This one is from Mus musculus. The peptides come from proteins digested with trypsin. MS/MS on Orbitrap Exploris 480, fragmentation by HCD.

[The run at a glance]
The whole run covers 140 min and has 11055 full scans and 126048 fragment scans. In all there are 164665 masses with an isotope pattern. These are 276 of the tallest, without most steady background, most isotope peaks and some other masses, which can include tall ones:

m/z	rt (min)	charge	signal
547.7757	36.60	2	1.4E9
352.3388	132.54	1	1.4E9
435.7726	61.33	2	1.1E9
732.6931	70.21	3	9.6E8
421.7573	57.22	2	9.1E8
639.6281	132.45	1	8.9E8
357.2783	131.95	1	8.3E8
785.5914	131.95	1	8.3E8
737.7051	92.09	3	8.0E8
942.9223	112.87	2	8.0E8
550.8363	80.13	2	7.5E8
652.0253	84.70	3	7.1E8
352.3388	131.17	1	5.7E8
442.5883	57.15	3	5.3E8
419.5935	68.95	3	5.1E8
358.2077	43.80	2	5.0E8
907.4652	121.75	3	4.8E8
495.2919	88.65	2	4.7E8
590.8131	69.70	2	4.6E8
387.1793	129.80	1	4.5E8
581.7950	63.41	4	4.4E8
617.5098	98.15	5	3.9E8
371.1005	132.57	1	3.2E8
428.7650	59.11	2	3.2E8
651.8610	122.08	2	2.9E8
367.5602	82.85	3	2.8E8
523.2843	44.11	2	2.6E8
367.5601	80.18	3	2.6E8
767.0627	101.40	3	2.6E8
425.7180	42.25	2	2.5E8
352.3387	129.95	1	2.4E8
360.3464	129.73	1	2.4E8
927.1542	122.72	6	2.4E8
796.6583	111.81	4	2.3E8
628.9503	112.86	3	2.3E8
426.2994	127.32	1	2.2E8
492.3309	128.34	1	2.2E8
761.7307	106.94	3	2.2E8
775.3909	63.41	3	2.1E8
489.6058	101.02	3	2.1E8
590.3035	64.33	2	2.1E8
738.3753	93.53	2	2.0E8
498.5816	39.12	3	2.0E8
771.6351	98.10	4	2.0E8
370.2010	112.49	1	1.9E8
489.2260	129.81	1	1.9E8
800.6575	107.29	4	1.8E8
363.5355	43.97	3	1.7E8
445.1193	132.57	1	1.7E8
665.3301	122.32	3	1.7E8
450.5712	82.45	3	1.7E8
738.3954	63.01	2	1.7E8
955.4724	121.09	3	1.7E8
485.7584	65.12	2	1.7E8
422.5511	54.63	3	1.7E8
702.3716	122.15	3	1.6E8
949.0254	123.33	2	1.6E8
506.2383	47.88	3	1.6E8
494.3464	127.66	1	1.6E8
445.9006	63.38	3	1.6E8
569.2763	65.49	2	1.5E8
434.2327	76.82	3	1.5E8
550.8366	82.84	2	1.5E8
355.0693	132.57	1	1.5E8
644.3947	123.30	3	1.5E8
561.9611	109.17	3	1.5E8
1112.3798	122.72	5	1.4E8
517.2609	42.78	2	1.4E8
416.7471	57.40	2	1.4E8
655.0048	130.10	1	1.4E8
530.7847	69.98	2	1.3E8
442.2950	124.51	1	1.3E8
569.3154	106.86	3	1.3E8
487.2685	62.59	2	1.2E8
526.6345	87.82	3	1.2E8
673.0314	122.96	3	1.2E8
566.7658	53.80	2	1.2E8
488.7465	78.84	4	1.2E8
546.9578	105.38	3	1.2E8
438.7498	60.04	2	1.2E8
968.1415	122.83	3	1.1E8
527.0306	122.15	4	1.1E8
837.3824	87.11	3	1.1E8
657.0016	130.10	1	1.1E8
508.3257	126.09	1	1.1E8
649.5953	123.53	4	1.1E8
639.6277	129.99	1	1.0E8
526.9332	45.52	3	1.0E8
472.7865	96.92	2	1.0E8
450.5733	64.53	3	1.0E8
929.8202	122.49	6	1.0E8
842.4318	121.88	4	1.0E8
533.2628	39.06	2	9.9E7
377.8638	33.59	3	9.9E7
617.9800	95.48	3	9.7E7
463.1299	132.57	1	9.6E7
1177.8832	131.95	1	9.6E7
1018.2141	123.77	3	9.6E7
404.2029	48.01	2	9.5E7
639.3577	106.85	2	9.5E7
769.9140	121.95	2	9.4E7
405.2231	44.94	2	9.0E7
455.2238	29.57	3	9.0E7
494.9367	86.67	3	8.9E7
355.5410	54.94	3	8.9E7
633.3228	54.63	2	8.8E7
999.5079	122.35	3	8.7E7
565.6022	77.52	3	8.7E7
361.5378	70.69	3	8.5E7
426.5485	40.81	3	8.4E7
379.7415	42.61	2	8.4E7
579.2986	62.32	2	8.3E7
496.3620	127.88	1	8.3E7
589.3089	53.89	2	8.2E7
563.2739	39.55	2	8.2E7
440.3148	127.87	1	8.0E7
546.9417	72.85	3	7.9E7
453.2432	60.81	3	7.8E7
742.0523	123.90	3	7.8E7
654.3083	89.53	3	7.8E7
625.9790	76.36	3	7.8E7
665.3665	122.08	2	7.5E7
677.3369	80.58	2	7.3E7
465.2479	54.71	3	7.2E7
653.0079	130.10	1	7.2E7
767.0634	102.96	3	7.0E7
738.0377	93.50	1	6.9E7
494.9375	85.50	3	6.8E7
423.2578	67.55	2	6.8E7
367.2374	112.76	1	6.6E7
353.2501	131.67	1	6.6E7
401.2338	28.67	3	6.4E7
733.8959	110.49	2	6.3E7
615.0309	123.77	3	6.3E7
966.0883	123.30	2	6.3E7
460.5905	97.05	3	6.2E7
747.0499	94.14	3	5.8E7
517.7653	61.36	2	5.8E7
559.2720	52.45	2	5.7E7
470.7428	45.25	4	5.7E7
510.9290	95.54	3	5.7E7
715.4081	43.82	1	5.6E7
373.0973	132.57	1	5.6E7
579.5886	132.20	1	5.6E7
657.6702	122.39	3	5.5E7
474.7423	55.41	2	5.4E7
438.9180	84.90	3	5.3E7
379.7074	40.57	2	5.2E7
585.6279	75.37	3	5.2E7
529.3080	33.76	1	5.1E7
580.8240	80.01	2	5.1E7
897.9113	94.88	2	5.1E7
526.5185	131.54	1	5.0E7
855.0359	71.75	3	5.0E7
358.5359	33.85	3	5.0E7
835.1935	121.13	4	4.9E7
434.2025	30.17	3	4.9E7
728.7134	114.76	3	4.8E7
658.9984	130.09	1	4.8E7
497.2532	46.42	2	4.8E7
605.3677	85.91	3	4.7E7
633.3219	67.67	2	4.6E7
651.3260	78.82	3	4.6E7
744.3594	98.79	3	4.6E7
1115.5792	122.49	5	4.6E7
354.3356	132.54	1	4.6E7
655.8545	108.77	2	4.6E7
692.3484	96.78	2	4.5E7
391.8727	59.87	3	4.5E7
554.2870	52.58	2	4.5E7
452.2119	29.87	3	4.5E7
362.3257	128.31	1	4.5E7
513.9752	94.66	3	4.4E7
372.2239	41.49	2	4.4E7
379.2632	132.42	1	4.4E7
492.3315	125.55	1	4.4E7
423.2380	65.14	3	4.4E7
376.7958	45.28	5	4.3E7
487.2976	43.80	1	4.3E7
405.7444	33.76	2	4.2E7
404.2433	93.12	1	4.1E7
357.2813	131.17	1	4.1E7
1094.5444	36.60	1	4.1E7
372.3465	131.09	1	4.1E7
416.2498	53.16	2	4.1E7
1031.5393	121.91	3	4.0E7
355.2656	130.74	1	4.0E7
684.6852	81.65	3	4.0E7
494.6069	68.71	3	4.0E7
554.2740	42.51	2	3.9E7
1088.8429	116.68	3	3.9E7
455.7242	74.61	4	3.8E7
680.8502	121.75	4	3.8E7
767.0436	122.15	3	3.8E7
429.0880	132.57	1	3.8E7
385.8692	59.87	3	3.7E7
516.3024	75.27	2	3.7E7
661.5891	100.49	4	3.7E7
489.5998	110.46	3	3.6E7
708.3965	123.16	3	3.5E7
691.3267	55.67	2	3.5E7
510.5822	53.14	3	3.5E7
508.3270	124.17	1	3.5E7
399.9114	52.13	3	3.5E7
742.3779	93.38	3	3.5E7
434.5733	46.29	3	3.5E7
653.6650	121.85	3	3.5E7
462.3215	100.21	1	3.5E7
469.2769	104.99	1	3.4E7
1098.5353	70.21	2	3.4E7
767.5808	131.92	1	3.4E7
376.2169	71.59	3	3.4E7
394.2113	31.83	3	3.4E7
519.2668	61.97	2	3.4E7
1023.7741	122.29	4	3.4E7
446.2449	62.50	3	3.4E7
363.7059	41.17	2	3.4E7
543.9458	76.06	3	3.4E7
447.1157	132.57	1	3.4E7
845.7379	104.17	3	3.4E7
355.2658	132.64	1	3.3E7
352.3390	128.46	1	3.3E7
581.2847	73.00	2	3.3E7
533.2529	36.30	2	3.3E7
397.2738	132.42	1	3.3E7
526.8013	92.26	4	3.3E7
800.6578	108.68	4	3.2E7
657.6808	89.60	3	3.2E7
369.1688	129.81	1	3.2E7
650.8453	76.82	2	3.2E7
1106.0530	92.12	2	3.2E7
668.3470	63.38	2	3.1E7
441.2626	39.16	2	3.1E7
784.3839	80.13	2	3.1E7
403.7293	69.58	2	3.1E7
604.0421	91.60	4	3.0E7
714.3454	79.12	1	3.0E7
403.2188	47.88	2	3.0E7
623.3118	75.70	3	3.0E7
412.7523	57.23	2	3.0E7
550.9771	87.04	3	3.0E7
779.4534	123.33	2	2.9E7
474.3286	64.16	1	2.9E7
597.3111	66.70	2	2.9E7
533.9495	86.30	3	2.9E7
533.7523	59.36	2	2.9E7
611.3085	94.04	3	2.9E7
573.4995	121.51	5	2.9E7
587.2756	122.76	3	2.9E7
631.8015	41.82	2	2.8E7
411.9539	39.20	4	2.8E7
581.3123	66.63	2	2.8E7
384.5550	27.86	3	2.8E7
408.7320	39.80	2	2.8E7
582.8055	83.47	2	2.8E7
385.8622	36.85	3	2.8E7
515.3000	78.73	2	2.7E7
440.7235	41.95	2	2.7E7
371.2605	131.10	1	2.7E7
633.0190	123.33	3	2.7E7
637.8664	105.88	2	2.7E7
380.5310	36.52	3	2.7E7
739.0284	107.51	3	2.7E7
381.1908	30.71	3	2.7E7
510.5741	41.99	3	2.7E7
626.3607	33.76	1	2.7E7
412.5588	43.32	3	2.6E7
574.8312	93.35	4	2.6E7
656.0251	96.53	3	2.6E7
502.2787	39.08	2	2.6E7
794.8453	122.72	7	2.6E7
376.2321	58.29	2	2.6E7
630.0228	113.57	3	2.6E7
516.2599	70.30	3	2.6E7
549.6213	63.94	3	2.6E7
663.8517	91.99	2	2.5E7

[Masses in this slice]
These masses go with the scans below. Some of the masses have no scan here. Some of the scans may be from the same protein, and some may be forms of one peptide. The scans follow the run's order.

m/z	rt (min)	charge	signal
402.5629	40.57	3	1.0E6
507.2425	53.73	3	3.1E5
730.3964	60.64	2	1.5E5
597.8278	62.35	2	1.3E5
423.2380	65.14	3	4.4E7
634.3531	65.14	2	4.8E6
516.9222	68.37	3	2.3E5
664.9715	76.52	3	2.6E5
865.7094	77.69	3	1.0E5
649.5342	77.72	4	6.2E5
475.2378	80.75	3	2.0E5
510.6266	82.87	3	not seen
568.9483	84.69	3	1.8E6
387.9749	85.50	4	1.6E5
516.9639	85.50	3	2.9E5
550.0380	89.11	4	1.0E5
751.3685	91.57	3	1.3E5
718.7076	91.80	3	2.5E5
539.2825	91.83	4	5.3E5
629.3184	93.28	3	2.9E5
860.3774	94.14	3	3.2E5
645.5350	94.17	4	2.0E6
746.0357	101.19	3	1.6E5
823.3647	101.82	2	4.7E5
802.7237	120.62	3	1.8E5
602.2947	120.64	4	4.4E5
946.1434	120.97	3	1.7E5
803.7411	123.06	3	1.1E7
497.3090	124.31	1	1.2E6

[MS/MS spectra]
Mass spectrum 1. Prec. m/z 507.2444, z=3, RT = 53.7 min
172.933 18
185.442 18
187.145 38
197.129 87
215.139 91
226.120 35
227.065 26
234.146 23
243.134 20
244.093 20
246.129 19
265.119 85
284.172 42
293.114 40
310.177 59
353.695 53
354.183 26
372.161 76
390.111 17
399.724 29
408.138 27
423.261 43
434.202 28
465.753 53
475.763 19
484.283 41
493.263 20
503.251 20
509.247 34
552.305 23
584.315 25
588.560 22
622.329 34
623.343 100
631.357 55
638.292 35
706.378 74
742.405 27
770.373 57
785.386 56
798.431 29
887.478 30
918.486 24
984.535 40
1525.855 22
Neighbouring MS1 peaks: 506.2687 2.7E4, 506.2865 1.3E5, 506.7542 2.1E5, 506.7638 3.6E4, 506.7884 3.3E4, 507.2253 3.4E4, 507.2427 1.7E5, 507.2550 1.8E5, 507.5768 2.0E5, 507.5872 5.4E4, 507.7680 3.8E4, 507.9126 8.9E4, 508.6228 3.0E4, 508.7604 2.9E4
Likeliest peptide: YEDQPQQFSIHK (0.99)
Labelled peaks:
172.933 18 unassigned
185.442 18 unassigned
187.145 38 unassigned
197.129 87 unassigned
215.139 91 unassigned
226.120 35 unassigned
227.065 26 unassigned
234.146 23 unassigned
243.134 20 unassigned
244.093 20 unassigned
246.129 19 unassigned
265.119 85 a2
284.172 42 y2
293.114 40 b2
310.177 59 unassigned
353.695 53 unassigned
354.183 26 unassigned
372.161 76 unassigned
390.111 17 unassigned
399.724 29 unassigned
408.138 27 b3
423.261 43 unassigned
434.202 28 unassigned
465.753 53 unassigned
475.763 19 unassigned
484.283 41 y4
493.263 20 unassigned
503.251 20 unassigned
509.247 34 unassigned
552.305 23 unassigned
584.315 25 unassigned
588.560 22 unassigned
622.329 34 unassigned
623.343 100 unassigned
631.357 55 y5
638.292 35 unassigned
706.378 74 unassigned
742.405 27 unassigned
770.373 57 unassigned
785.386 56 unassigned
798.431 29 unassigned
887.478 30 y7
918.486 24 unassigned
984.535 40 y8
1525.855 22 unassigned
Further peaks fit a co-eluting peptide: EIM[Oxidation]AEIYK/2 at m/z 506.75, with b2 = 243.134, y2 = 310.177, y3 = 423.261, y4 = 552.305, y5 = 623.343, y6 = 770.373

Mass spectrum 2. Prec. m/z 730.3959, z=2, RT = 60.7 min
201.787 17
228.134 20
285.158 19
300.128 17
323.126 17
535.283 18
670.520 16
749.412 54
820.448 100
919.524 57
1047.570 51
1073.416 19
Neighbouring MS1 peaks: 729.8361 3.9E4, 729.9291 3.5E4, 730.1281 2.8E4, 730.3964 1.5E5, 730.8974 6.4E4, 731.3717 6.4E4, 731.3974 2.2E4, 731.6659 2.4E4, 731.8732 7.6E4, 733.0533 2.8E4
Likeliest peptide: LNGQQVATLSATTR (0.99)
Labelled peaks:
201.787 17 unassigned
228.134 20 b2
285.158 19 b3
300.128 17 internal-NGQ
323.126 17 unassigned
535.283 18 y5
670.520 16 unassigned
749.412 54 y7
820.448 100 y8
919.524 57 y9
1047.570 51 y10
1073.416 19 unassigned

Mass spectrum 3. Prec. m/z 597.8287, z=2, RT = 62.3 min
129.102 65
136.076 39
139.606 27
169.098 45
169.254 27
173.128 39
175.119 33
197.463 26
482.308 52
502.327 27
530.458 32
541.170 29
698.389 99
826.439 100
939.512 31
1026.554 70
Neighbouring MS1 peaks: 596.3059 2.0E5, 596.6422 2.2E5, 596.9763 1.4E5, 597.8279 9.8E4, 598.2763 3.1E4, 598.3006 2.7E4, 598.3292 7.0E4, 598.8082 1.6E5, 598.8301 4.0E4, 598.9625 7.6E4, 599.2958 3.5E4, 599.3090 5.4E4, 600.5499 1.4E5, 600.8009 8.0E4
Likeliest peptide: APSLQSEPLPR (0.99)
Labelled peaks:
129.102 65 unassigned
136.076 39 unassigned
139.606 27 unassigned
169.098 45 b2
169.254 27 unassigned
173.128 39 unassigned
175.119 33 y1
197.463 26 unassigned
482.308 52 y4
502.327 27 unassigned
530.458 32 unassigned
541.170 29 unassigned
698.389 99 y6
826.439 100 y7
939.512 31 y8
1026.554 70 y9

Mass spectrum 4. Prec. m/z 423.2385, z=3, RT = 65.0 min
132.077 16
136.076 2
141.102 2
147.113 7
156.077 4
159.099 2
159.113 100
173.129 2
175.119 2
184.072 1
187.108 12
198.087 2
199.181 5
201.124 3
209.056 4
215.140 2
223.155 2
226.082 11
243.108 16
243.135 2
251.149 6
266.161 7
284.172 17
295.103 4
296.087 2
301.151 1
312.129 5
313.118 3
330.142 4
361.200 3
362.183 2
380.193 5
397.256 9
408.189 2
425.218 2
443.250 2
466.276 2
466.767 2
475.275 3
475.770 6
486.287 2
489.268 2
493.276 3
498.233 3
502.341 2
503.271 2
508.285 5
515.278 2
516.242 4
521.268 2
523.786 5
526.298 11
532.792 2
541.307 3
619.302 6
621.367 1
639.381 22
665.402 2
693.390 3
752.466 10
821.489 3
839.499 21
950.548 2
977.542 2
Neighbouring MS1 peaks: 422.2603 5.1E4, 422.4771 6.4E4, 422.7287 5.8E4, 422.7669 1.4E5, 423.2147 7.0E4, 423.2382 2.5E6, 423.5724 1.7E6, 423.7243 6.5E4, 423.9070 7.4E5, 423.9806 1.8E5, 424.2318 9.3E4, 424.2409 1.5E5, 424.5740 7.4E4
Likeliest peptide: SVNQSLLELHK (0.99)
Labelled peaks:
132.077 16 unassigned
136.076 2 unassigned
141.102 2 unassigned
147.113 7 y1
156.077 4 unassigned
159.099 2 unassigned
159.113 100 a2
173.129 2 internal-SL-CO
175.119 2 unassigned
184.072 1 unassigned
187.108 12 b2
198.087 2 unassigned
199.181 5 unassigned
201.124 3 internal-SL
209.056 4 unassigned
215.140 2 internal-LE-CO
223.155 2 internal-LH-CO
226.082 11 unassigned
243.108 16 internal-NQ
243.135 2 internal-LE
251.149 6 internal-LH
266.161 7 y2-H2O
284.172 17 y2
295.103 4 unassigned
296.087 2 unassigned
301.151 1 b3
312.129 5 internal-NQS-H2O
313.118 3 unassigned
330.142 4 internal-NQS
361.200 3 unassigned
362.183 2 internal-ELH-H2O
380.193 5 internal-ELH
397.256 9 y3
408.189 2 unassigned
425.218 2 unassigned
443.250 2 internal-SLLE
466.276 2 unassigned
466.767 2 unassigned
475.275 3 y8-H2O++
475.770 6 y8-NH3++
486.287 2 unassigned
489.268 2 unassigned
493.276 3 internal-LELH
498.233 3 b5-H2O
502.341 2 unassigned
503.271 2 unassigned
508.285 5 y4-H2O
515.278 2 unassigned
516.242 4 b5
521.268 2 unassigned
523.786 5 unassigned
526.298 11 y4
532.792 2 y9-NH3++
541.307 3 y9++
619.302 6 unassigned
621.367 1 y5-H2O
639.381 22 y5
665.402 2 unassigned
693.390 3 unassigned
752.466 10 y6
821.489 3 y7-H2O
839.499 21 y7
950.548 2 unassigned
977.542 2 unassigned

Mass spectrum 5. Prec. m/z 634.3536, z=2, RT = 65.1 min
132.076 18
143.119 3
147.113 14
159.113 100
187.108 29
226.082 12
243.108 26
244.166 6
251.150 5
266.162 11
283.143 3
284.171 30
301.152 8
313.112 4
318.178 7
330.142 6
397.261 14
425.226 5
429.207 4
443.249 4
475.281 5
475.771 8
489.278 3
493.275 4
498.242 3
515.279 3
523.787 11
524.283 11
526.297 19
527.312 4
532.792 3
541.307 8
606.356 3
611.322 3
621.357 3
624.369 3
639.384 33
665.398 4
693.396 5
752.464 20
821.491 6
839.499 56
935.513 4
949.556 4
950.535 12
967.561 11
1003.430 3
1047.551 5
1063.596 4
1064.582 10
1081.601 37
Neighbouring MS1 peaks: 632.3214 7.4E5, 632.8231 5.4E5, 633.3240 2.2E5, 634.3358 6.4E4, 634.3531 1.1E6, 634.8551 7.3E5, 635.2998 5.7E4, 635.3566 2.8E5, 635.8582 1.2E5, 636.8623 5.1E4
Same neutral mass as scan 4, at another charge and at about the same time. The peaks in common include scan 4's y1, y2, y3, y4, y5, y6, y7 and y9++.
Likeliest peptide: SVNQSLLELHK (0.99)
Labelled peaks:
132.076 18 unassigned
143.119 3 unassigned
147.113 14 y1
159.113 100 a2
187.108 29 b2
226.082 12 unassigned
243.108 26 internal-NQ
244.166 6 unassigned
251.150 5 internal-LH
266.162 11 y2-H2O
283.143 3 b3-H2O
284.171 30 y2
301.152 8 b3
313.112 4 unassigned
318.178 7 unassigned
330.142 6 internal-NQS
397.261 14 y3
425.226 5 unassigned
429.207 4 b4
443.249 4 internal-SLLE
475.281 5 y8-H2O++
475.771 8 y8-NH3++
489.278 3 unassigned
493.275 4 internal-LELH
498.242 3 unassigned
515.279 3 unassigned
523.787 11 unassigned
524.283 11 unassigned
526.297 19 y4
527.312 4 unassigned
532.792 3 y9-NH3++
541.307 8 y9++
606.356 3 unassigned
611.322 3 b6-H2O
621.357 3 unassigned
624.369 3 unassigned
639.384 33 y5
665.398 4 unassigned
693.396 5 unassigned
752.464 20 y6
821.491 6 y7-H2O
839.499 56 y7
935.513 4 unassigned
949.556 4 y8-H2O
950.535 12 y8-NH3
967.561 11 y8
1003.430 3 unassigned
1047.551 5 unassigned
1063.596 4 y9-H2O
1064.582 10 y9-NH3
1081.601 37 y9

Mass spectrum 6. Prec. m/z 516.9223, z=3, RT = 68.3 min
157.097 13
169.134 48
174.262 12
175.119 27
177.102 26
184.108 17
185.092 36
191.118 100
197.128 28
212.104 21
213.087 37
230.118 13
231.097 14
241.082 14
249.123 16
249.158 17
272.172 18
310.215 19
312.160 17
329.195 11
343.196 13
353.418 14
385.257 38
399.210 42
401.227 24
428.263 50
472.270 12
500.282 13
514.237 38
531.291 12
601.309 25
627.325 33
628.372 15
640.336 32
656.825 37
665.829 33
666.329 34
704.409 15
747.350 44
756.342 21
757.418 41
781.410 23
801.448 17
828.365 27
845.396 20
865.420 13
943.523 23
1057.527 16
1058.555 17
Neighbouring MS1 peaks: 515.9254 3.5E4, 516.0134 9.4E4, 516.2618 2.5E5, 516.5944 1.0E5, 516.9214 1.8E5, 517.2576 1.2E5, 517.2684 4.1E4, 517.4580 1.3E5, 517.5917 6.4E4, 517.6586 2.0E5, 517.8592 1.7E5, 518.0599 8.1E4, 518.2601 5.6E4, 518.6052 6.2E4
Likeliest peptide: AFEEESVEKDIPR (0.99)
Labelled peaks:
157.097 13 unassigned
169.134 48 unassigned
174.262 12 unassigned
175.119 27 y1
177.102 26 unassigned
184.108 17 unassigned
185.092 36 unassigned
191.118 100 a2
197.128 28 unassigned
212.104 21 unassigned
213.087 37 unassigned
230.118 13 unassigned
231.097 14 unassigned
241.082 14 unassigned
249.123 16 unassigned
249.158 17 unassigned
272.172 18 y2
310.215 19 unassigned
312.160 17 unassigned
329.195 11 unassigned
343.196 13 unassigned
353.418 14 unassigned
385.257 38 y3
399.210 42 unassigned
401.227 24 unassigned
428.263 50 unassigned
472.270 12 y8++
500.282 13 y4
514.237 38 unassigned
531.291 12 unassigned
601.309 25 y10++
627.325 33 unassigned
628.372 15 y5
640.336 32 unassigned
656.825 37 y11-H2O++
665.829 33 y11++
666.329 34 y11++ 13C
704.409 15 unassigned
747.350 44 unassigned
756.342 21 unassigned
757.418 41 y6
781.410 23 unassigned
801.448 17 unassigned
828.365 27 unassigned
845.396 20 unassigned
865.420 13 unassigned
943.523 23 y8
1057.527 16 unassigned
1058.555 17 unassigned
Further peaks fit a co-eluting peptide: QTPVLYAM[Oxidation]LDHSR/3 at m/z 516.26, with y3 = 399.210, y4 = 514.237, y5 = 627.325, y7 = 845.396

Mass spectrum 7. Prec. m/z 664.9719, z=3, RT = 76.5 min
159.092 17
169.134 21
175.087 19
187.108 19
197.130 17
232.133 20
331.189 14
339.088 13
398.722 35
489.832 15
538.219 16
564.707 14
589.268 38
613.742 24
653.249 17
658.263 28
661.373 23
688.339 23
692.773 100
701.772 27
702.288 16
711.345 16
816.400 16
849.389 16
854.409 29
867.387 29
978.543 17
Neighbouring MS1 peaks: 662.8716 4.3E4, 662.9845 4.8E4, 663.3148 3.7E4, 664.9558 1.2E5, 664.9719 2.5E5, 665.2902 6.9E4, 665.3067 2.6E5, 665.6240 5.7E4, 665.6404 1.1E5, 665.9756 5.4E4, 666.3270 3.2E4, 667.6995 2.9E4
Likeliest peptide: IHIEDDGSYFQVNQDGR (0.90)
Labelled peaks:
159.092 17 unassigned
169.134 21 unassigned
175.087 19 unassigned
187.108 19 unassigned
197.130 17 unassigned
232.133 20 unassigned
331.189 14 unassigned
339.088 13 unassigned
398.722 35 unassigned
489.832 15 unassigned
538.219 16 unassigned
564.707 14 unassigned
589.268 38 y5
613.742 24 unassigned
653.249 17 unassigned
658.263 28 unassigned
661.373 23 unassigned
688.339 23 y6
692.773 100 unassigned
701.772 27 unassigned
702.288 16 unassigned
711.345 16 unassigned
816.400 16 y7
849.389 16 b8-H2O
854.409 29 unassigned
867.387 29 b8
978.543 17 unassigned

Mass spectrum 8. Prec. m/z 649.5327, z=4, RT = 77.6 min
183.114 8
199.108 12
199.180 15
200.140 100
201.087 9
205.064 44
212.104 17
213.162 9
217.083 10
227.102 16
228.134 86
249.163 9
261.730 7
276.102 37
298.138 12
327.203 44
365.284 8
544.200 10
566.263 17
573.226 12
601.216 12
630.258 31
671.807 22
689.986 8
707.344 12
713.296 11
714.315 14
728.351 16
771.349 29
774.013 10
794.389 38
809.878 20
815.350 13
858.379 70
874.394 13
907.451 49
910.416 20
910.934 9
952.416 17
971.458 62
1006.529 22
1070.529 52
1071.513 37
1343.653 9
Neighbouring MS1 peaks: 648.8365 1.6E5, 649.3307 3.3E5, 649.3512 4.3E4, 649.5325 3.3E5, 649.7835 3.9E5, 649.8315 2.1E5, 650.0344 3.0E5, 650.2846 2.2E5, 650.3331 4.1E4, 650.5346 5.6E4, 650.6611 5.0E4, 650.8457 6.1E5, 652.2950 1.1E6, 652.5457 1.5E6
Likeliest peptide: M[Oxidation]GAPEAGM[Oxidation]AEYLFDKHTLGHGDES (0.99)
Labelled peaks:
183.114 8 unassigned
199.108 12 unassigned
199.180 15 unassigned
200.140 100 unassigned
201.087 9 unassigned
205.064 44 b2
212.104 17 b3-CH4SO
213.162 9 unassigned
217.083 10 y2-H2O
227.102 16 unassigned
228.134 86 unassigned
249.163 9 unassigned
261.730 7 unassigned
276.102 37 b3
298.138 12 internal-APE
327.203 44 unassigned
365.284 8 unassigned
544.200 10 y5
566.263 17 unassigned
573.226 12 b6
601.216 12 y6
630.258 31 b7
671.807 22 y12++
689.986 8 unassigned
707.344 12 unassigned
713.296 11 b8-CH4SO
714.315 14 y7
728.351 16 y13++
771.349 29 unassigned
774.013 10 y21+++
794.389 38 unassigned
809.878 20 y14++
815.350 13 y8
858.379 70 unassigned
874.394 13 y15++
907.451 49 unassigned
910.416 20 unassigned
910.934 9 unassigned
952.416 17 y9
971.458 62 unassigned
1006.529 22 unassigned
1070.529 52 unassigned
1071.513 37 unassigned
1343.653 9 unassigned
Further peaks fit a co-eluting peptide: NIVLSGGSTM[Oxidation]FR/2 at m/z 649.33, with b2 = 228.134, b3 = 327.203, y7 = 771.349, y8 = 858.379, y9 = 971.458, y10 = 1070.529

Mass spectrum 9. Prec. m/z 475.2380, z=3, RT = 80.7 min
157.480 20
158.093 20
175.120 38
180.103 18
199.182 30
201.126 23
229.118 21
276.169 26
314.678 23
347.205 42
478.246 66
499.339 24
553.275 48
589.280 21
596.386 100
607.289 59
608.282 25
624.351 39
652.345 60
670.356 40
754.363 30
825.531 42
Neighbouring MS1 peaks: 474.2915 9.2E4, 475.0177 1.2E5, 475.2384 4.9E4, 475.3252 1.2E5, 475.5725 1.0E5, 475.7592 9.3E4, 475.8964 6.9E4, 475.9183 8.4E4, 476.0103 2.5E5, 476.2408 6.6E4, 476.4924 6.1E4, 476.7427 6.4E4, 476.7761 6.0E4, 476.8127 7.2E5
Likeliest peptide: EGVREVFEMATR (0.99)
Labelled peaks:
157.480 20 unassigned
158.093 20 y1-NH3
175.120 38 y1
180.103 18 unassigned
199.182 30 unassigned
201.126 23 internal-EV-CO
229.118 21 internal-EV
276.169 26 y2
314.678 23 unassigned
347.205 42 y3
478.246 66 y4
499.339 24 unassigned
553.275 48 b5-H2O
589.280 21 y5-H2O
596.386 100 unassigned
607.289 59 y5
608.282 25 unassigned
624.351 39 unassigned
652.345 60 b6-H2O
670.356 40 b6
754.363 30 y6
825.531 42 unassigned

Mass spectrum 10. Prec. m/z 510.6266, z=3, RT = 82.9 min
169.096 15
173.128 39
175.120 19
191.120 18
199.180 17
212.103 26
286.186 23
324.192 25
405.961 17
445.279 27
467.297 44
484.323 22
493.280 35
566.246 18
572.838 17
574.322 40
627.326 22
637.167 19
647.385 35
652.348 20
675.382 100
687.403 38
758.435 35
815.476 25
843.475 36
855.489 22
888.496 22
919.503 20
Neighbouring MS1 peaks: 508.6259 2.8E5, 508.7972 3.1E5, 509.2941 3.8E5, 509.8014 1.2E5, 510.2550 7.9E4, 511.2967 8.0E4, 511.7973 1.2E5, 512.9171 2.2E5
Likeliest peptide: LRELYPALEGQLK (0.90)
Labelled peaks:
169.096 15 internal-PA
173.128 39 unassigned
175.120 19 unassigned
191.120 18 unassigned
199.180 17 unassigned
212.103 26 unassigned
286.186 23 unassigned
324.192 25 unassigned
405.961 17 unassigned
445.279 27 y4
467.297 44 unassigned
484.323 22 unassigned
493.280 35 unassigned
566.246 18 unassigned
572.838 17 unassigned
574.322 40 y5
627.326 22 b11-NH3++
637.167 19 unassigned
647.385 35 a5
652.348 20 unassigned
675.382 100 b5
687.403 38 y6
758.435 35 y7
815.476 25 a7
843.475 36 b7
855.489 22 y8
888.496 22 unassigned
919.503 20 unassigned

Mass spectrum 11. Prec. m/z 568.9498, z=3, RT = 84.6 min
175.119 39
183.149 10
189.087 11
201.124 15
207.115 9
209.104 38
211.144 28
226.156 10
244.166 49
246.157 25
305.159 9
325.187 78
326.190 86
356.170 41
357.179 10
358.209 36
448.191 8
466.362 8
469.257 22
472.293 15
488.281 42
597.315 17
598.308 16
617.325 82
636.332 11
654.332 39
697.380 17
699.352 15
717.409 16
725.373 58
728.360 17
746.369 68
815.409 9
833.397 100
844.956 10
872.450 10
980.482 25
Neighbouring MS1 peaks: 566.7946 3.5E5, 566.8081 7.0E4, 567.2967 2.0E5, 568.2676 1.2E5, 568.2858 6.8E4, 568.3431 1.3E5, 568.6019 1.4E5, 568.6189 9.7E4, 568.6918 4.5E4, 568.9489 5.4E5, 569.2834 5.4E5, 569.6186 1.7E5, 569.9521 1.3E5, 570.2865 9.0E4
Likeliest peptide: AHFLQGAFSEEELAR (0.99)
Labelled peaks:
175.119 39 y1
183.149 10 unassigned
189.087 11 unassigned
201.124 15 unassigned
207.115 9 unassigned
209.104 38 b2
211.144 28 unassigned
226.156 10 unassigned
244.166 49 unassigned
246.157 25 y2
305.159 9 unassigned
325.187 78 unassigned
326.190 86 unassigned
356.170 41 b3
357.179 10 unassigned
358.209 36 unassigned
448.191 8 unassigned
466.362 8 unassigned
469.257 22 b4
472.293 15 unassigned
488.281 42 y4
597.315 17 b5
598.308 16 unassigned
617.325 82 y5
636.332 11 b6-H2O
654.332 39 b6
697.380 17 a7
699.352 15 unassigned
717.409 16 unassigned
725.373 58 b7
728.360 17 y6-H2O
746.369 68 y6
815.409 9 unassigned
833.397 100 y7
844.956 10 unassigned
872.450 10 b8
980.482 25 y8

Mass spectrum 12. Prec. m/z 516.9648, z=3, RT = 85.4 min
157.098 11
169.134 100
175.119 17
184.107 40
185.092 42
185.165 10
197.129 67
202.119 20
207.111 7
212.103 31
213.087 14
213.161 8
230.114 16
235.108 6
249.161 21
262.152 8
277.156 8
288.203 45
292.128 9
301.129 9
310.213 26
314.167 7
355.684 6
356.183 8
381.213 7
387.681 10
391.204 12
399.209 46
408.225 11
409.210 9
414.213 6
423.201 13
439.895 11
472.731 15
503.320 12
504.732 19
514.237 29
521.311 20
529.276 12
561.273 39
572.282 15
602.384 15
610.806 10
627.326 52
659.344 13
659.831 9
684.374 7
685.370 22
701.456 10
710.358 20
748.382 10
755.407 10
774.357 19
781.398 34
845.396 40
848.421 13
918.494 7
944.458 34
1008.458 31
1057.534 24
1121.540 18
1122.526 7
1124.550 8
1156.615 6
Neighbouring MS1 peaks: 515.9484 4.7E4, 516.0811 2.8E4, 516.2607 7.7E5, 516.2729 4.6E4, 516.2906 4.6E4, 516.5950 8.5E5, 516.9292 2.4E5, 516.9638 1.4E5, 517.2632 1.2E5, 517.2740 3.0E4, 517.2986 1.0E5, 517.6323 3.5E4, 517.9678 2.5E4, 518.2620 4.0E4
Likeliest peptide: YHISALYVVDLKK (0.90)
Labelled peaks:
157.098 11 unassigned
169.134 100 unassigned
175.119 17 unassigned
184.107 40 unassigned
185.092 42 unassigned
185.165 10 unassigned
197.129 67 unassigned
202.119 20 unassigned
207.111 7 unassigned
212.103 31 unassigned
213.087 14 unassigned
213.161 8 unassigned
230.114 16 unassigned
235.108 6 unassigned
249.161 21 unassigned
262.152 8 unassigned
277.156 8 unassigned
288.203 45 unassigned
292.128 9 unassigned
301.129 9 b2
310.213 26 unassigned
314.167 7 unassigned
355.684 6 unassigned
356.183 8 unassigned
381.213 7 unassigned
387.681 10 unassigned
391.204 12 unassigned
399.209 46 unassigned
408.225 11 unassigned
409.210 9 unassigned
414.213 6 b3
423.201 13 unassigned
439.895 11 unassigned
472.731 15 unassigned
503.320 12 y4
504.732 19 unassigned
514.237 29 unassigned
521.311 20 unassigned
529.276 12 unassigned
561.273 39 unassigned
572.282 15 b5
602.384 15 y5
610.806 10 unassigned
627.326 52 unassigned
659.344 13 unassigned
659.831 9 unassigned
684.374 7 unassigned
685.370 22 b6
701.456 10 y6
710.358 20 unassigned
748.382 10 unassigned
755.407 10 unassigned
774.357 19 unassigned
781.398 34 unassigned
845.396 40 unassigned
848.421 13 b7
918.494 7 unassigned
944.458 34 unassigned
1008.458 31 unassigned
1057.534 24 unassigned
1121.540 18 unassigned
1122.526 7 unassigned
1124.550 8 unassigned
1156.615 6 unassigned
Further peaks fit a co-eluting peptide: QTPVLYAM[Oxidation]LDHSR/3 at m/z 516.26, with y1 = 175.119, b2 = 230.114, y2 = 262.152, y3 = 399.209, y4 = 514.237, y6 = 774.357, y7 = 845.396, y8 = 1008.458, y9 = 1121.540

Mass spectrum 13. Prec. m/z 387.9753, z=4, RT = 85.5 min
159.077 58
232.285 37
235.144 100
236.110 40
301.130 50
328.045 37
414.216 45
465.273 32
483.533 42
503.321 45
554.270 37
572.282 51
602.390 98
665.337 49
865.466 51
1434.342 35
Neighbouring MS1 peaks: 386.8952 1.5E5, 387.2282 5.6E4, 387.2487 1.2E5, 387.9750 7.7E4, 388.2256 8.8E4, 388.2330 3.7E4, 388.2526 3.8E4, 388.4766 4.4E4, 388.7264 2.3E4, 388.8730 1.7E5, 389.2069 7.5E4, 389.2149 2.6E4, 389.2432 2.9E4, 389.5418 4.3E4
The same neutral mass as scan 12, at another charge and at about the same time. Recurring here: that scan's b2, b3, b5, y4 and y5.
Likeliest peptide: YHISALYVVDLKK (0.90)
Labelled peaks:
159.077 58 internal-SA
232.285 37 unassigned
235.144 100 unassigned
236.110 40 unassigned
301.130 50 b2
328.045 37 unassigned
414.216 45 b3
465.273 32 unassigned
483.533 42 unassigned
503.321 45 y4
554.270 37 b5-H2O
572.282 51 b5
602.390 98 y5
665.337 49 unassigned
865.466 51 unassigned
1434.342 35 unassigned

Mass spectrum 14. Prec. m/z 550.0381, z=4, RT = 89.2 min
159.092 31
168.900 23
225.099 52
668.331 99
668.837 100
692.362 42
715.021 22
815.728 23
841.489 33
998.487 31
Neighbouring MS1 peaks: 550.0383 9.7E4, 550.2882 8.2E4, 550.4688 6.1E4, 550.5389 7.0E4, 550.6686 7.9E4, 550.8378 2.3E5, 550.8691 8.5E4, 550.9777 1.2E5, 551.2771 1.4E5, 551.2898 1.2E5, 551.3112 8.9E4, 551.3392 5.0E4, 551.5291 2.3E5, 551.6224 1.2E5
Likeliest peptide: SHIQQLRVEEDVASDLVMK (0.60)
Labelled peaks:
159.092 31 unassigned
168.900 23 unassigned
225.099 52 b2
668.331 99 b11++
668.837 100 b11++ 13C
692.362 42 y6
715.021 22 unassigned
815.728 23 unassigned
841.489 33 unassigned
998.487 31 unassigned

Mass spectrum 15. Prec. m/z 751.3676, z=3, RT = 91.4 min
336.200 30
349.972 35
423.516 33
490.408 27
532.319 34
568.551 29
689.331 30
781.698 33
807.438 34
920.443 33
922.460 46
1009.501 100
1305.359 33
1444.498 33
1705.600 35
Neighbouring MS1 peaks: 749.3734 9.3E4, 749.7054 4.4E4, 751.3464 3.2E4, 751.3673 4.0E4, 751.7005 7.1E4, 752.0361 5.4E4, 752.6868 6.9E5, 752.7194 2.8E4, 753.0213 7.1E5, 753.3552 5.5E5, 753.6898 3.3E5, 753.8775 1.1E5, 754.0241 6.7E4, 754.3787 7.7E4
Likeliest peptide: ISM[Oxidation]INNPSQEISDSSTPIFR (0.90)
Labelled peaks:
336.200 30 unassigned
349.972 35 unassigned
423.516 33 unassigned
490.408 27 unassigned
532.319 34 y4
568.551 29 unassigned
689.331 30 b6
781.698 33 unassigned
807.438 34 y7
920.443 33 unassigned
922.460 46 y8
1009.501 100 y9
1305.359 33 unassigned
1444.498 33 unassigned
1705.600 35 unassigned

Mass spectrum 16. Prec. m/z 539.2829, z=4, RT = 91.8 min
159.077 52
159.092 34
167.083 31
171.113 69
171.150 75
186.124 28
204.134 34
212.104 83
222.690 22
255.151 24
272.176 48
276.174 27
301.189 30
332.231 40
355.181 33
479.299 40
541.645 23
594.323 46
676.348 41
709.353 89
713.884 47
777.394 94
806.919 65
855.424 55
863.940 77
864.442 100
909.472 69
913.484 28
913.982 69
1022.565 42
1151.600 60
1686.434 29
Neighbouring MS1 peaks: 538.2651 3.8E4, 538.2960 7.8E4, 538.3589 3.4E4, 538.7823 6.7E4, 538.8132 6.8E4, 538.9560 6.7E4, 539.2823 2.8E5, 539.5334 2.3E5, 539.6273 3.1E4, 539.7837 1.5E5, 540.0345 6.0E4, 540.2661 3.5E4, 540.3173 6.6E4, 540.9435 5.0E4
Likeliest peptide: GTAVVNGEFKELSLDDFKGK (0.99)
Labelled peaks:
159.077 52 b2
159.092 34 unassigned
167.083 31 unassigned
171.113 69 internal-AV
171.150 75 unassigned
186.124 28 y2-H2O
204.134 34 y2
212.104 83 b3-H2O
222.690 22 unassigned
255.151 24 unassigned
272.176 48 unassigned
276.174 27 internal-FK
301.189 30 unassigned
332.231 40 y3
355.181 33 y6++
479.299 40 y4
541.645 23 unassigned
594.323 46 y5
676.348 41 unassigned
709.353 89 y6
713.884 47 y12++
777.394 94 unassigned
806.919 65 y14++
855.424 55 y15-NH3++
863.940 77 y15++
864.442 100 y15++ 13C
909.472 69 y8
913.484 28 y16++
913.982 69 unassigned
1022.565 42 y9
1151.600 60 y10
1686.434 29 unassigned

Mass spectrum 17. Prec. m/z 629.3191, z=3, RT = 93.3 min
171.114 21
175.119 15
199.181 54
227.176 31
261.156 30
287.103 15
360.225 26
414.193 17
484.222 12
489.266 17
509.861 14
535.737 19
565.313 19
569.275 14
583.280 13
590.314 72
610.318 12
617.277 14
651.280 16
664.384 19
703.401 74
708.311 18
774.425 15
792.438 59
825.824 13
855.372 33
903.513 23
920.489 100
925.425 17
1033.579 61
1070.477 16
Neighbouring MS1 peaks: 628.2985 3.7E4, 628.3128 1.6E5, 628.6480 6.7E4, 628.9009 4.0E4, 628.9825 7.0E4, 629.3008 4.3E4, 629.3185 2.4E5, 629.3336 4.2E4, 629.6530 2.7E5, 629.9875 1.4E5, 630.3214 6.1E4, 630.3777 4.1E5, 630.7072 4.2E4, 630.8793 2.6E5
Likeliest peptide: GGGDVHQGFQSLLTEVNK (0.99)
Labelled peaks:
171.114 21 unassigned
175.119 15 unassigned
199.181 54 internal-LL-CO
227.176 31 internal-LL
261.156 30 y2
287.103 15 b4
360.225 26 y3
414.193 17 unassigned
484.222 12 unassigned
489.266 17 y4
509.861 14 unassigned
535.737 19 b11++
565.313 19 unassigned
569.275 14 unassigned
583.280 13 b12-H2O++
590.314 72 y5
610.318 12 unassigned
617.277 14 unassigned
651.280 16 b7
664.384 19 unassigned
703.401 74 y6
708.311 18 b8
774.425 15 unassigned
792.438 59 unassigned
825.824 13 unassigned
855.372 33 b9
903.513 23 y8
920.489 100 unassigned
925.425 17 unassigned
1033.579 61 unassigned
1070.477 16 b11

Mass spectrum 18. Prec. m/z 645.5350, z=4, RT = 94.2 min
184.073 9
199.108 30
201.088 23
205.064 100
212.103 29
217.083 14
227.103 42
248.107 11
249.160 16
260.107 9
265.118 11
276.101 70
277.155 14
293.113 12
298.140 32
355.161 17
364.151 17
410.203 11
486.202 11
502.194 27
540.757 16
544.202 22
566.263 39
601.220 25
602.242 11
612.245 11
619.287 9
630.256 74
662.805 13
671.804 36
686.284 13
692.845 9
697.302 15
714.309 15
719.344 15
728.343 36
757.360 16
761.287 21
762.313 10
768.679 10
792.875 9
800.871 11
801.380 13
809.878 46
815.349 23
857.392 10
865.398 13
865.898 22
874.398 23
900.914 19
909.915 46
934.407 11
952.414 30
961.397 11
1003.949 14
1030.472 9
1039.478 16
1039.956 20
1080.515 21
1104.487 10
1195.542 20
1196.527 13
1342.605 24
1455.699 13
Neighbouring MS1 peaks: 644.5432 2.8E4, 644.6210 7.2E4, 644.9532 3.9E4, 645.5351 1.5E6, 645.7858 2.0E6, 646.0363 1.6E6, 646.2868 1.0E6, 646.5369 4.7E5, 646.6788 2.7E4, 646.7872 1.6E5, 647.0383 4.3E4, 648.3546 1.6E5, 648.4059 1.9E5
Against scan 8, this peptide measures about 15.99 Da lighter. Recurring here: scan 8's y6, y7, y8, y9, y12++, y13++, y14++ and y15++. Shifted by that mass, divided by the ion's charge: that scan's y21+++ to 768.679.
Likeliest peptide: M[Oxidation]GAPEAGMAEYLFDKHTLGHGDES (0.99)
Labelled peaks:
184.073 9 unassigned
199.108 30 internal-PE-CO
201.088 23 internal-EA
205.064 100 b2
212.103 29 b3-CH4SO
217.083 14 y2-H2O
227.103 42 internal-PE
248.107 11 a3
249.160 16 internal-YL-CO
260.107 9 internal-AGM
265.118 11 internal-EY-CO
276.101 70 b3
277.155 14 internal-YL
293.113 12 internal-EY
298.140 32 internal-APE
355.161 17 internal-GAPE
364.151 17 internal-AEY
410.203 11 unassigned
486.202 11 internal-PEAGM
502.194 27 b5
540.757 16 y10++
544.202 22 y5
566.263 39 unassigned
601.220 25 y6
602.242 11 unassigned
612.245 11 b7-H2O
619.287 9 unassigned
630.256 74 b7
662.805 13 y12-H2O++
671.804 36 y12++
686.284 13 unassigned
692.845 9 unassigned
697.302 15 b8-CH4SO
714.309 15 y7
719.344 15 y13-H2O++
728.343 36 y13++
757.360 16 unassigned
761.287 21 b8
762.313 10 unassigned
768.679 10 y21+++
792.875 9 unassigned
800.871 11 y14-H2O++
801.380 13 unassigned
809.878 46 y14++
815.349 23 y8
857.392 10 unassigned
865.398 13 y15-H2O++
865.898 22 y15-NH3++
874.398 23 y15++
900.914 19 y16-H2O++
909.915 46 y16++
934.407 11 y9-H2O
952.414 30 y9
961.397 11 unassigned
1003.949 14 y18++
1030.472 9 y19-H2O++
1039.478 16 y19++
1039.956 20 unassigned
1080.515 21 y10
1104.487 10 unassigned
1195.542 20 y11
1196.527 13 unassigned
1342.605 24 y12
1455.699 13 y13

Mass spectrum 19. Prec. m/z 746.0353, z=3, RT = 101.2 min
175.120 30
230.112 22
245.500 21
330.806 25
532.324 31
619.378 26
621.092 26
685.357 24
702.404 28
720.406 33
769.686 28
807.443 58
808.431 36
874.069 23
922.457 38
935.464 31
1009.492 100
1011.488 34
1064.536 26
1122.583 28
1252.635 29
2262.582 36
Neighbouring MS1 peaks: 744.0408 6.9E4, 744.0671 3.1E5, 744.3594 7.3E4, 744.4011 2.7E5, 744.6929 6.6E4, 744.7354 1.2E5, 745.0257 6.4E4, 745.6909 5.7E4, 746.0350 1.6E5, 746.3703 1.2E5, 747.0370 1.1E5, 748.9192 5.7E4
Compared with scan 15, the neutral mass is about 16.00 Da lighter. The peaks in common include that scan's y4, y7, y8 and y9.
Likeliest peptide: ISMINNPSQEISDSSTPIFR (0.90)
Labelled peaks:
175.120 30 y1
230.112 22 unassigned
245.500 21 unassigned
330.806 25 unassigned
532.324 31 y4
619.378 26 unassigned
621.092 26 unassigned
685.357 24 unassigned
702.404 28 y6-H2O
720.406 33 y6
769.686 28 unassigned
807.443 58 y7
808.431 36 unassigned
874.069 23 unassigned
922.457 38 y8
935.464 31 unassigned
1009.492 100 y9
1011.488 34 unassigned
1064.536 26 unassigned
1122.583 28 y10
1252.635 29 unassigned
2262.582 36 unassigned

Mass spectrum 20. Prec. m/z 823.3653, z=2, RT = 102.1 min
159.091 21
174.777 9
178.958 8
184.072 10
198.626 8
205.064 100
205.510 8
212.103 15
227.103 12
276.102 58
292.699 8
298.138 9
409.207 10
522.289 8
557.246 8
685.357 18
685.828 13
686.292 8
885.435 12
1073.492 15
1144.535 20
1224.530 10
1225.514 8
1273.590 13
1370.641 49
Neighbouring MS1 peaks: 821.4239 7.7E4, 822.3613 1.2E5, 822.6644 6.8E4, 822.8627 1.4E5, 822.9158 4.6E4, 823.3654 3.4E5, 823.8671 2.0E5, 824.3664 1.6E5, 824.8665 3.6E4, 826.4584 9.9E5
Compared with scan 18, the neutral mass is about 933.39 Da lighter. The peaks in common include that scan's b2 and b3. Moved by the same mass: scan 18's y12 to 409.207 (y3 here).
Likeliest peptide: M[Oxidation]GAPEAGMAEYLFDK (0.99)
Labelled peaks:
159.091 21 unassigned
174.777 9 unassigned
178.958 8 unassigned
184.072 10 unassigned
198.626 8 unassigned
205.064 100 b2
205.510 8 unassigned
212.103 15 b3-CH4SO
227.103 12 internal-PE
276.102 58 b3
292.699 8 unassigned
298.138 9 internal-APE
409.207 10 y3
522.289 8 y4
557.246 8 unassigned
685.357 18 y5
685.828 13 y12++
686.292 8 unassigned
885.435 12 y7
1073.492 15 y9
1144.535 20 y10
1224.530 10 unassigned
1225.514 8 unassigned
1273.590 13 y11
1370.641 49 y12

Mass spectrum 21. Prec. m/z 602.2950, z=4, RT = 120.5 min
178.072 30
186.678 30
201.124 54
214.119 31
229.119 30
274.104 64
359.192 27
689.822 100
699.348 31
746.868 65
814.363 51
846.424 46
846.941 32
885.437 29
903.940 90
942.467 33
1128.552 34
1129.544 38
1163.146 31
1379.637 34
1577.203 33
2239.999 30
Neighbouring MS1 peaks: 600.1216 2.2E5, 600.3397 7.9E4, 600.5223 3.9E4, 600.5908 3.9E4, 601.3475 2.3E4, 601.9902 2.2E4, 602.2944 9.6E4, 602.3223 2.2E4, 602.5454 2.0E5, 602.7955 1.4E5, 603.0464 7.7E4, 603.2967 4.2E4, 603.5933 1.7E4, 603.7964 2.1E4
Likeliest peptide: SADLNVDSIISYWKDHGAASEK (0.90)
Labelled peaks:
178.072 30 unassigned
186.678 30 unassigned
201.124 54 internal-SI
214.119 31 internal-NV
229.119 30 internal-DL
274.104 64 b3
359.192 27 unassigned
689.822 100 y12++
699.348 31 y7
746.868 65 unassigned
814.363 51 y8
846.424 46 y15++
846.941 32 unassigned
885.437 29 unassigned
903.940 90 y16++
942.467 33 y9
1128.552 34 y10
1129.544 38 unassigned
1163.146 31 unassigned
1379.637 34 unassigned
1577.203 33 unassigned
2239.999 30 unassigned

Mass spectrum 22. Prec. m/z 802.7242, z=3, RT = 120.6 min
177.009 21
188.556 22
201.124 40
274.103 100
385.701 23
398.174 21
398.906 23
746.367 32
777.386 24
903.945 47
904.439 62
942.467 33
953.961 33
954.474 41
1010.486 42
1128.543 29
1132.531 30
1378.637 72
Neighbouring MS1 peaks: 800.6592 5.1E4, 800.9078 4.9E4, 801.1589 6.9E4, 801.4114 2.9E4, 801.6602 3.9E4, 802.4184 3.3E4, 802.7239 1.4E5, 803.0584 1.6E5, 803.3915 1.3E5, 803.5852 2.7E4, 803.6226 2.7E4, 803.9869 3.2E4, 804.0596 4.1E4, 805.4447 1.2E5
The same neutral mass as scan 21, in a different charge state and at about the same time. The peaks in common include scan 21's b3, y9, y10 and y16++.
Likeliest peptide: SADLNVDSIISYWKDHGAASEK (0.90)
Labelled peaks:
177.009 21 unassigned
188.556 22 unassigned
201.124 40 internal-SI
274.103 100 b3
385.701 23 unassigned
398.174 21 unassigned
398.906 23 unassigned
746.367 32 y13++
777.386 24 unassigned
903.945 47 y16++
904.439 62 y16++ 13C
942.467 33 y9
953.961 33 unassigned
954.474 41 unassigned
1010.486 42 y18++
1128.543 29 y10
1132.531 30 unassigned
1378.637 72 y12

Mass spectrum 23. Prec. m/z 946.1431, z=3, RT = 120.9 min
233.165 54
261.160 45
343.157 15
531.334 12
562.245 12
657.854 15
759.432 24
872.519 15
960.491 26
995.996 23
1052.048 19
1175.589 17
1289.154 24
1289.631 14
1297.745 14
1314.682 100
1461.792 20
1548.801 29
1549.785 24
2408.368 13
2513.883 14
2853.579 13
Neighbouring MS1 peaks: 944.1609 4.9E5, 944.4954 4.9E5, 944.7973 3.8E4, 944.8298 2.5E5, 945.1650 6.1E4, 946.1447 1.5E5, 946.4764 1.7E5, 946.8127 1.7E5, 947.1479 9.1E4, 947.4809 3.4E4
Likeliest peptide: FLVENMLANQQSFPSEEIDLDRIK (0.90)
Labelled peaks:
233.165 54 a2
261.160 45 b2
343.157 15 unassigned
531.334 12 y4
562.245 12 unassigned
657.854 15 y11++
759.432 24 y6
872.519 15 y7
960.491 26 unassigned
995.996 23 unassigned
1052.048 19 y18++
1175.589 17 unassigned
1289.154 24 unassigned
1289.631 14 unassigned
1297.745 14 unassigned
1314.682 100 y11
1461.792 20 unassigned
1548.801 29 y13
1549.785 24 unassigned
2408.368 13 unassigned
2513.883 14 unassigned
2853.579 13 unassigned

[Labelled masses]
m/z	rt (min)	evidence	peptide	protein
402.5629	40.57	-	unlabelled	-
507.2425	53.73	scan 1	YEDQPQQFSIHK	Stab1
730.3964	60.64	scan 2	LNGQQVATLSATTR	Stab1
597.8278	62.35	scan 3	APSLQSEPLPR	Rab3gap2
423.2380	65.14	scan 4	SVNQSLLELHK	Fth1
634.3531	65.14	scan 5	SVNQSLLELHK	Fth1
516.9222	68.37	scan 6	AFEEESVEKDIPR	Chil3
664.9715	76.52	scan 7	IHIEDDGSYFQVNQDGR	Ciao3
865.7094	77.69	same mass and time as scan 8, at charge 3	M[Oxidation]GAPEAGM[Oxidation]AEYLFDKHTLGHGDES	Fth1
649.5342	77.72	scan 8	M[Oxidation]GAPEAGM[Oxidation]AEYLFDKHTLGHGDES	Fth1
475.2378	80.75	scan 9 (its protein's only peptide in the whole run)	EGVREVFEMATR	Rhoc (rests on one peptide)
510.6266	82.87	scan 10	LRELYPALEGQLK	Uggt1
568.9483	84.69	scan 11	AHFLQGAFSEEELAR	Stab1
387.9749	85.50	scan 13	YHISALYVVDLKK	Uggt1
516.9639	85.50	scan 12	YHISALYVVDLKK	Uggt1
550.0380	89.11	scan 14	SHIQQLRVEEDVASDLVMK (uncertain)	Uggt1, if the peptide is right
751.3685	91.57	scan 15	ISM[Oxidation]INNPSQEISDSSTPIFR	Uggt1
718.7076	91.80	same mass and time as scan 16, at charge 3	GTAVVNGEFKELSLDDFKGK	Prdx3
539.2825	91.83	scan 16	GTAVVNGEFKELSLDDFKGK	Prdx3
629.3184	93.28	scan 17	GGGDVHQGFQSLLTEVNK	Serpinb6
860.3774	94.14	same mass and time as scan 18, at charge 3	M[Oxidation]GAPEAGMAEYLFDKHTLGHGDES	Fth1
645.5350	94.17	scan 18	M[Oxidation]GAPEAGMAEYLFDKHTLGHGDES	Fth1
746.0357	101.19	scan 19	ISMINNPSQEISDSSTPIFR	Uggt1
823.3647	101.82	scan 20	M[Oxidation]GAPEAGMAEYLFDK	Fth1
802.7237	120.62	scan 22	SADLNVDSIISYWKDHGAASEK	Chil3
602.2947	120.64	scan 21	SADLNVDSIISYWKDHGAASEK	Chil3
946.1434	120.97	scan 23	FLVENMLANQQSFPSEEIDLDRIK	Rab32
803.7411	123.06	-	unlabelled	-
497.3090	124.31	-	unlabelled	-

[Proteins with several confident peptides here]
- Scans 1, 2 and 11: 3 peptides of Stabilin-1 (Stab1, Q8R4Y4). These scans cover residues 467-478 and 1055-1083 of its 2571 residues.
- Scans 4, 5, 8, 18 and 20: 3 peptides of Ferritin heavy chain (Fth1, P09528). These scans cover residues 110-120 and 159-182 of its 182 residues.
- Scans 6, 21 and 22: 2 peptides of Chitinase-like protein 3 (Chil3, O35744). These scans cover residues 165-177 and 238-259 of its 398 residues.
- Scans 10, 12, 13, 15 and 19: 3 peptides of UDP-glucose:glycoprotein glucosyltransferase 1 (Uggt1, Q6P5E4). These scans cover residues 290-302, 793-812 and 1412-1424 of its 1551 residues. Scan 14 may belong here too.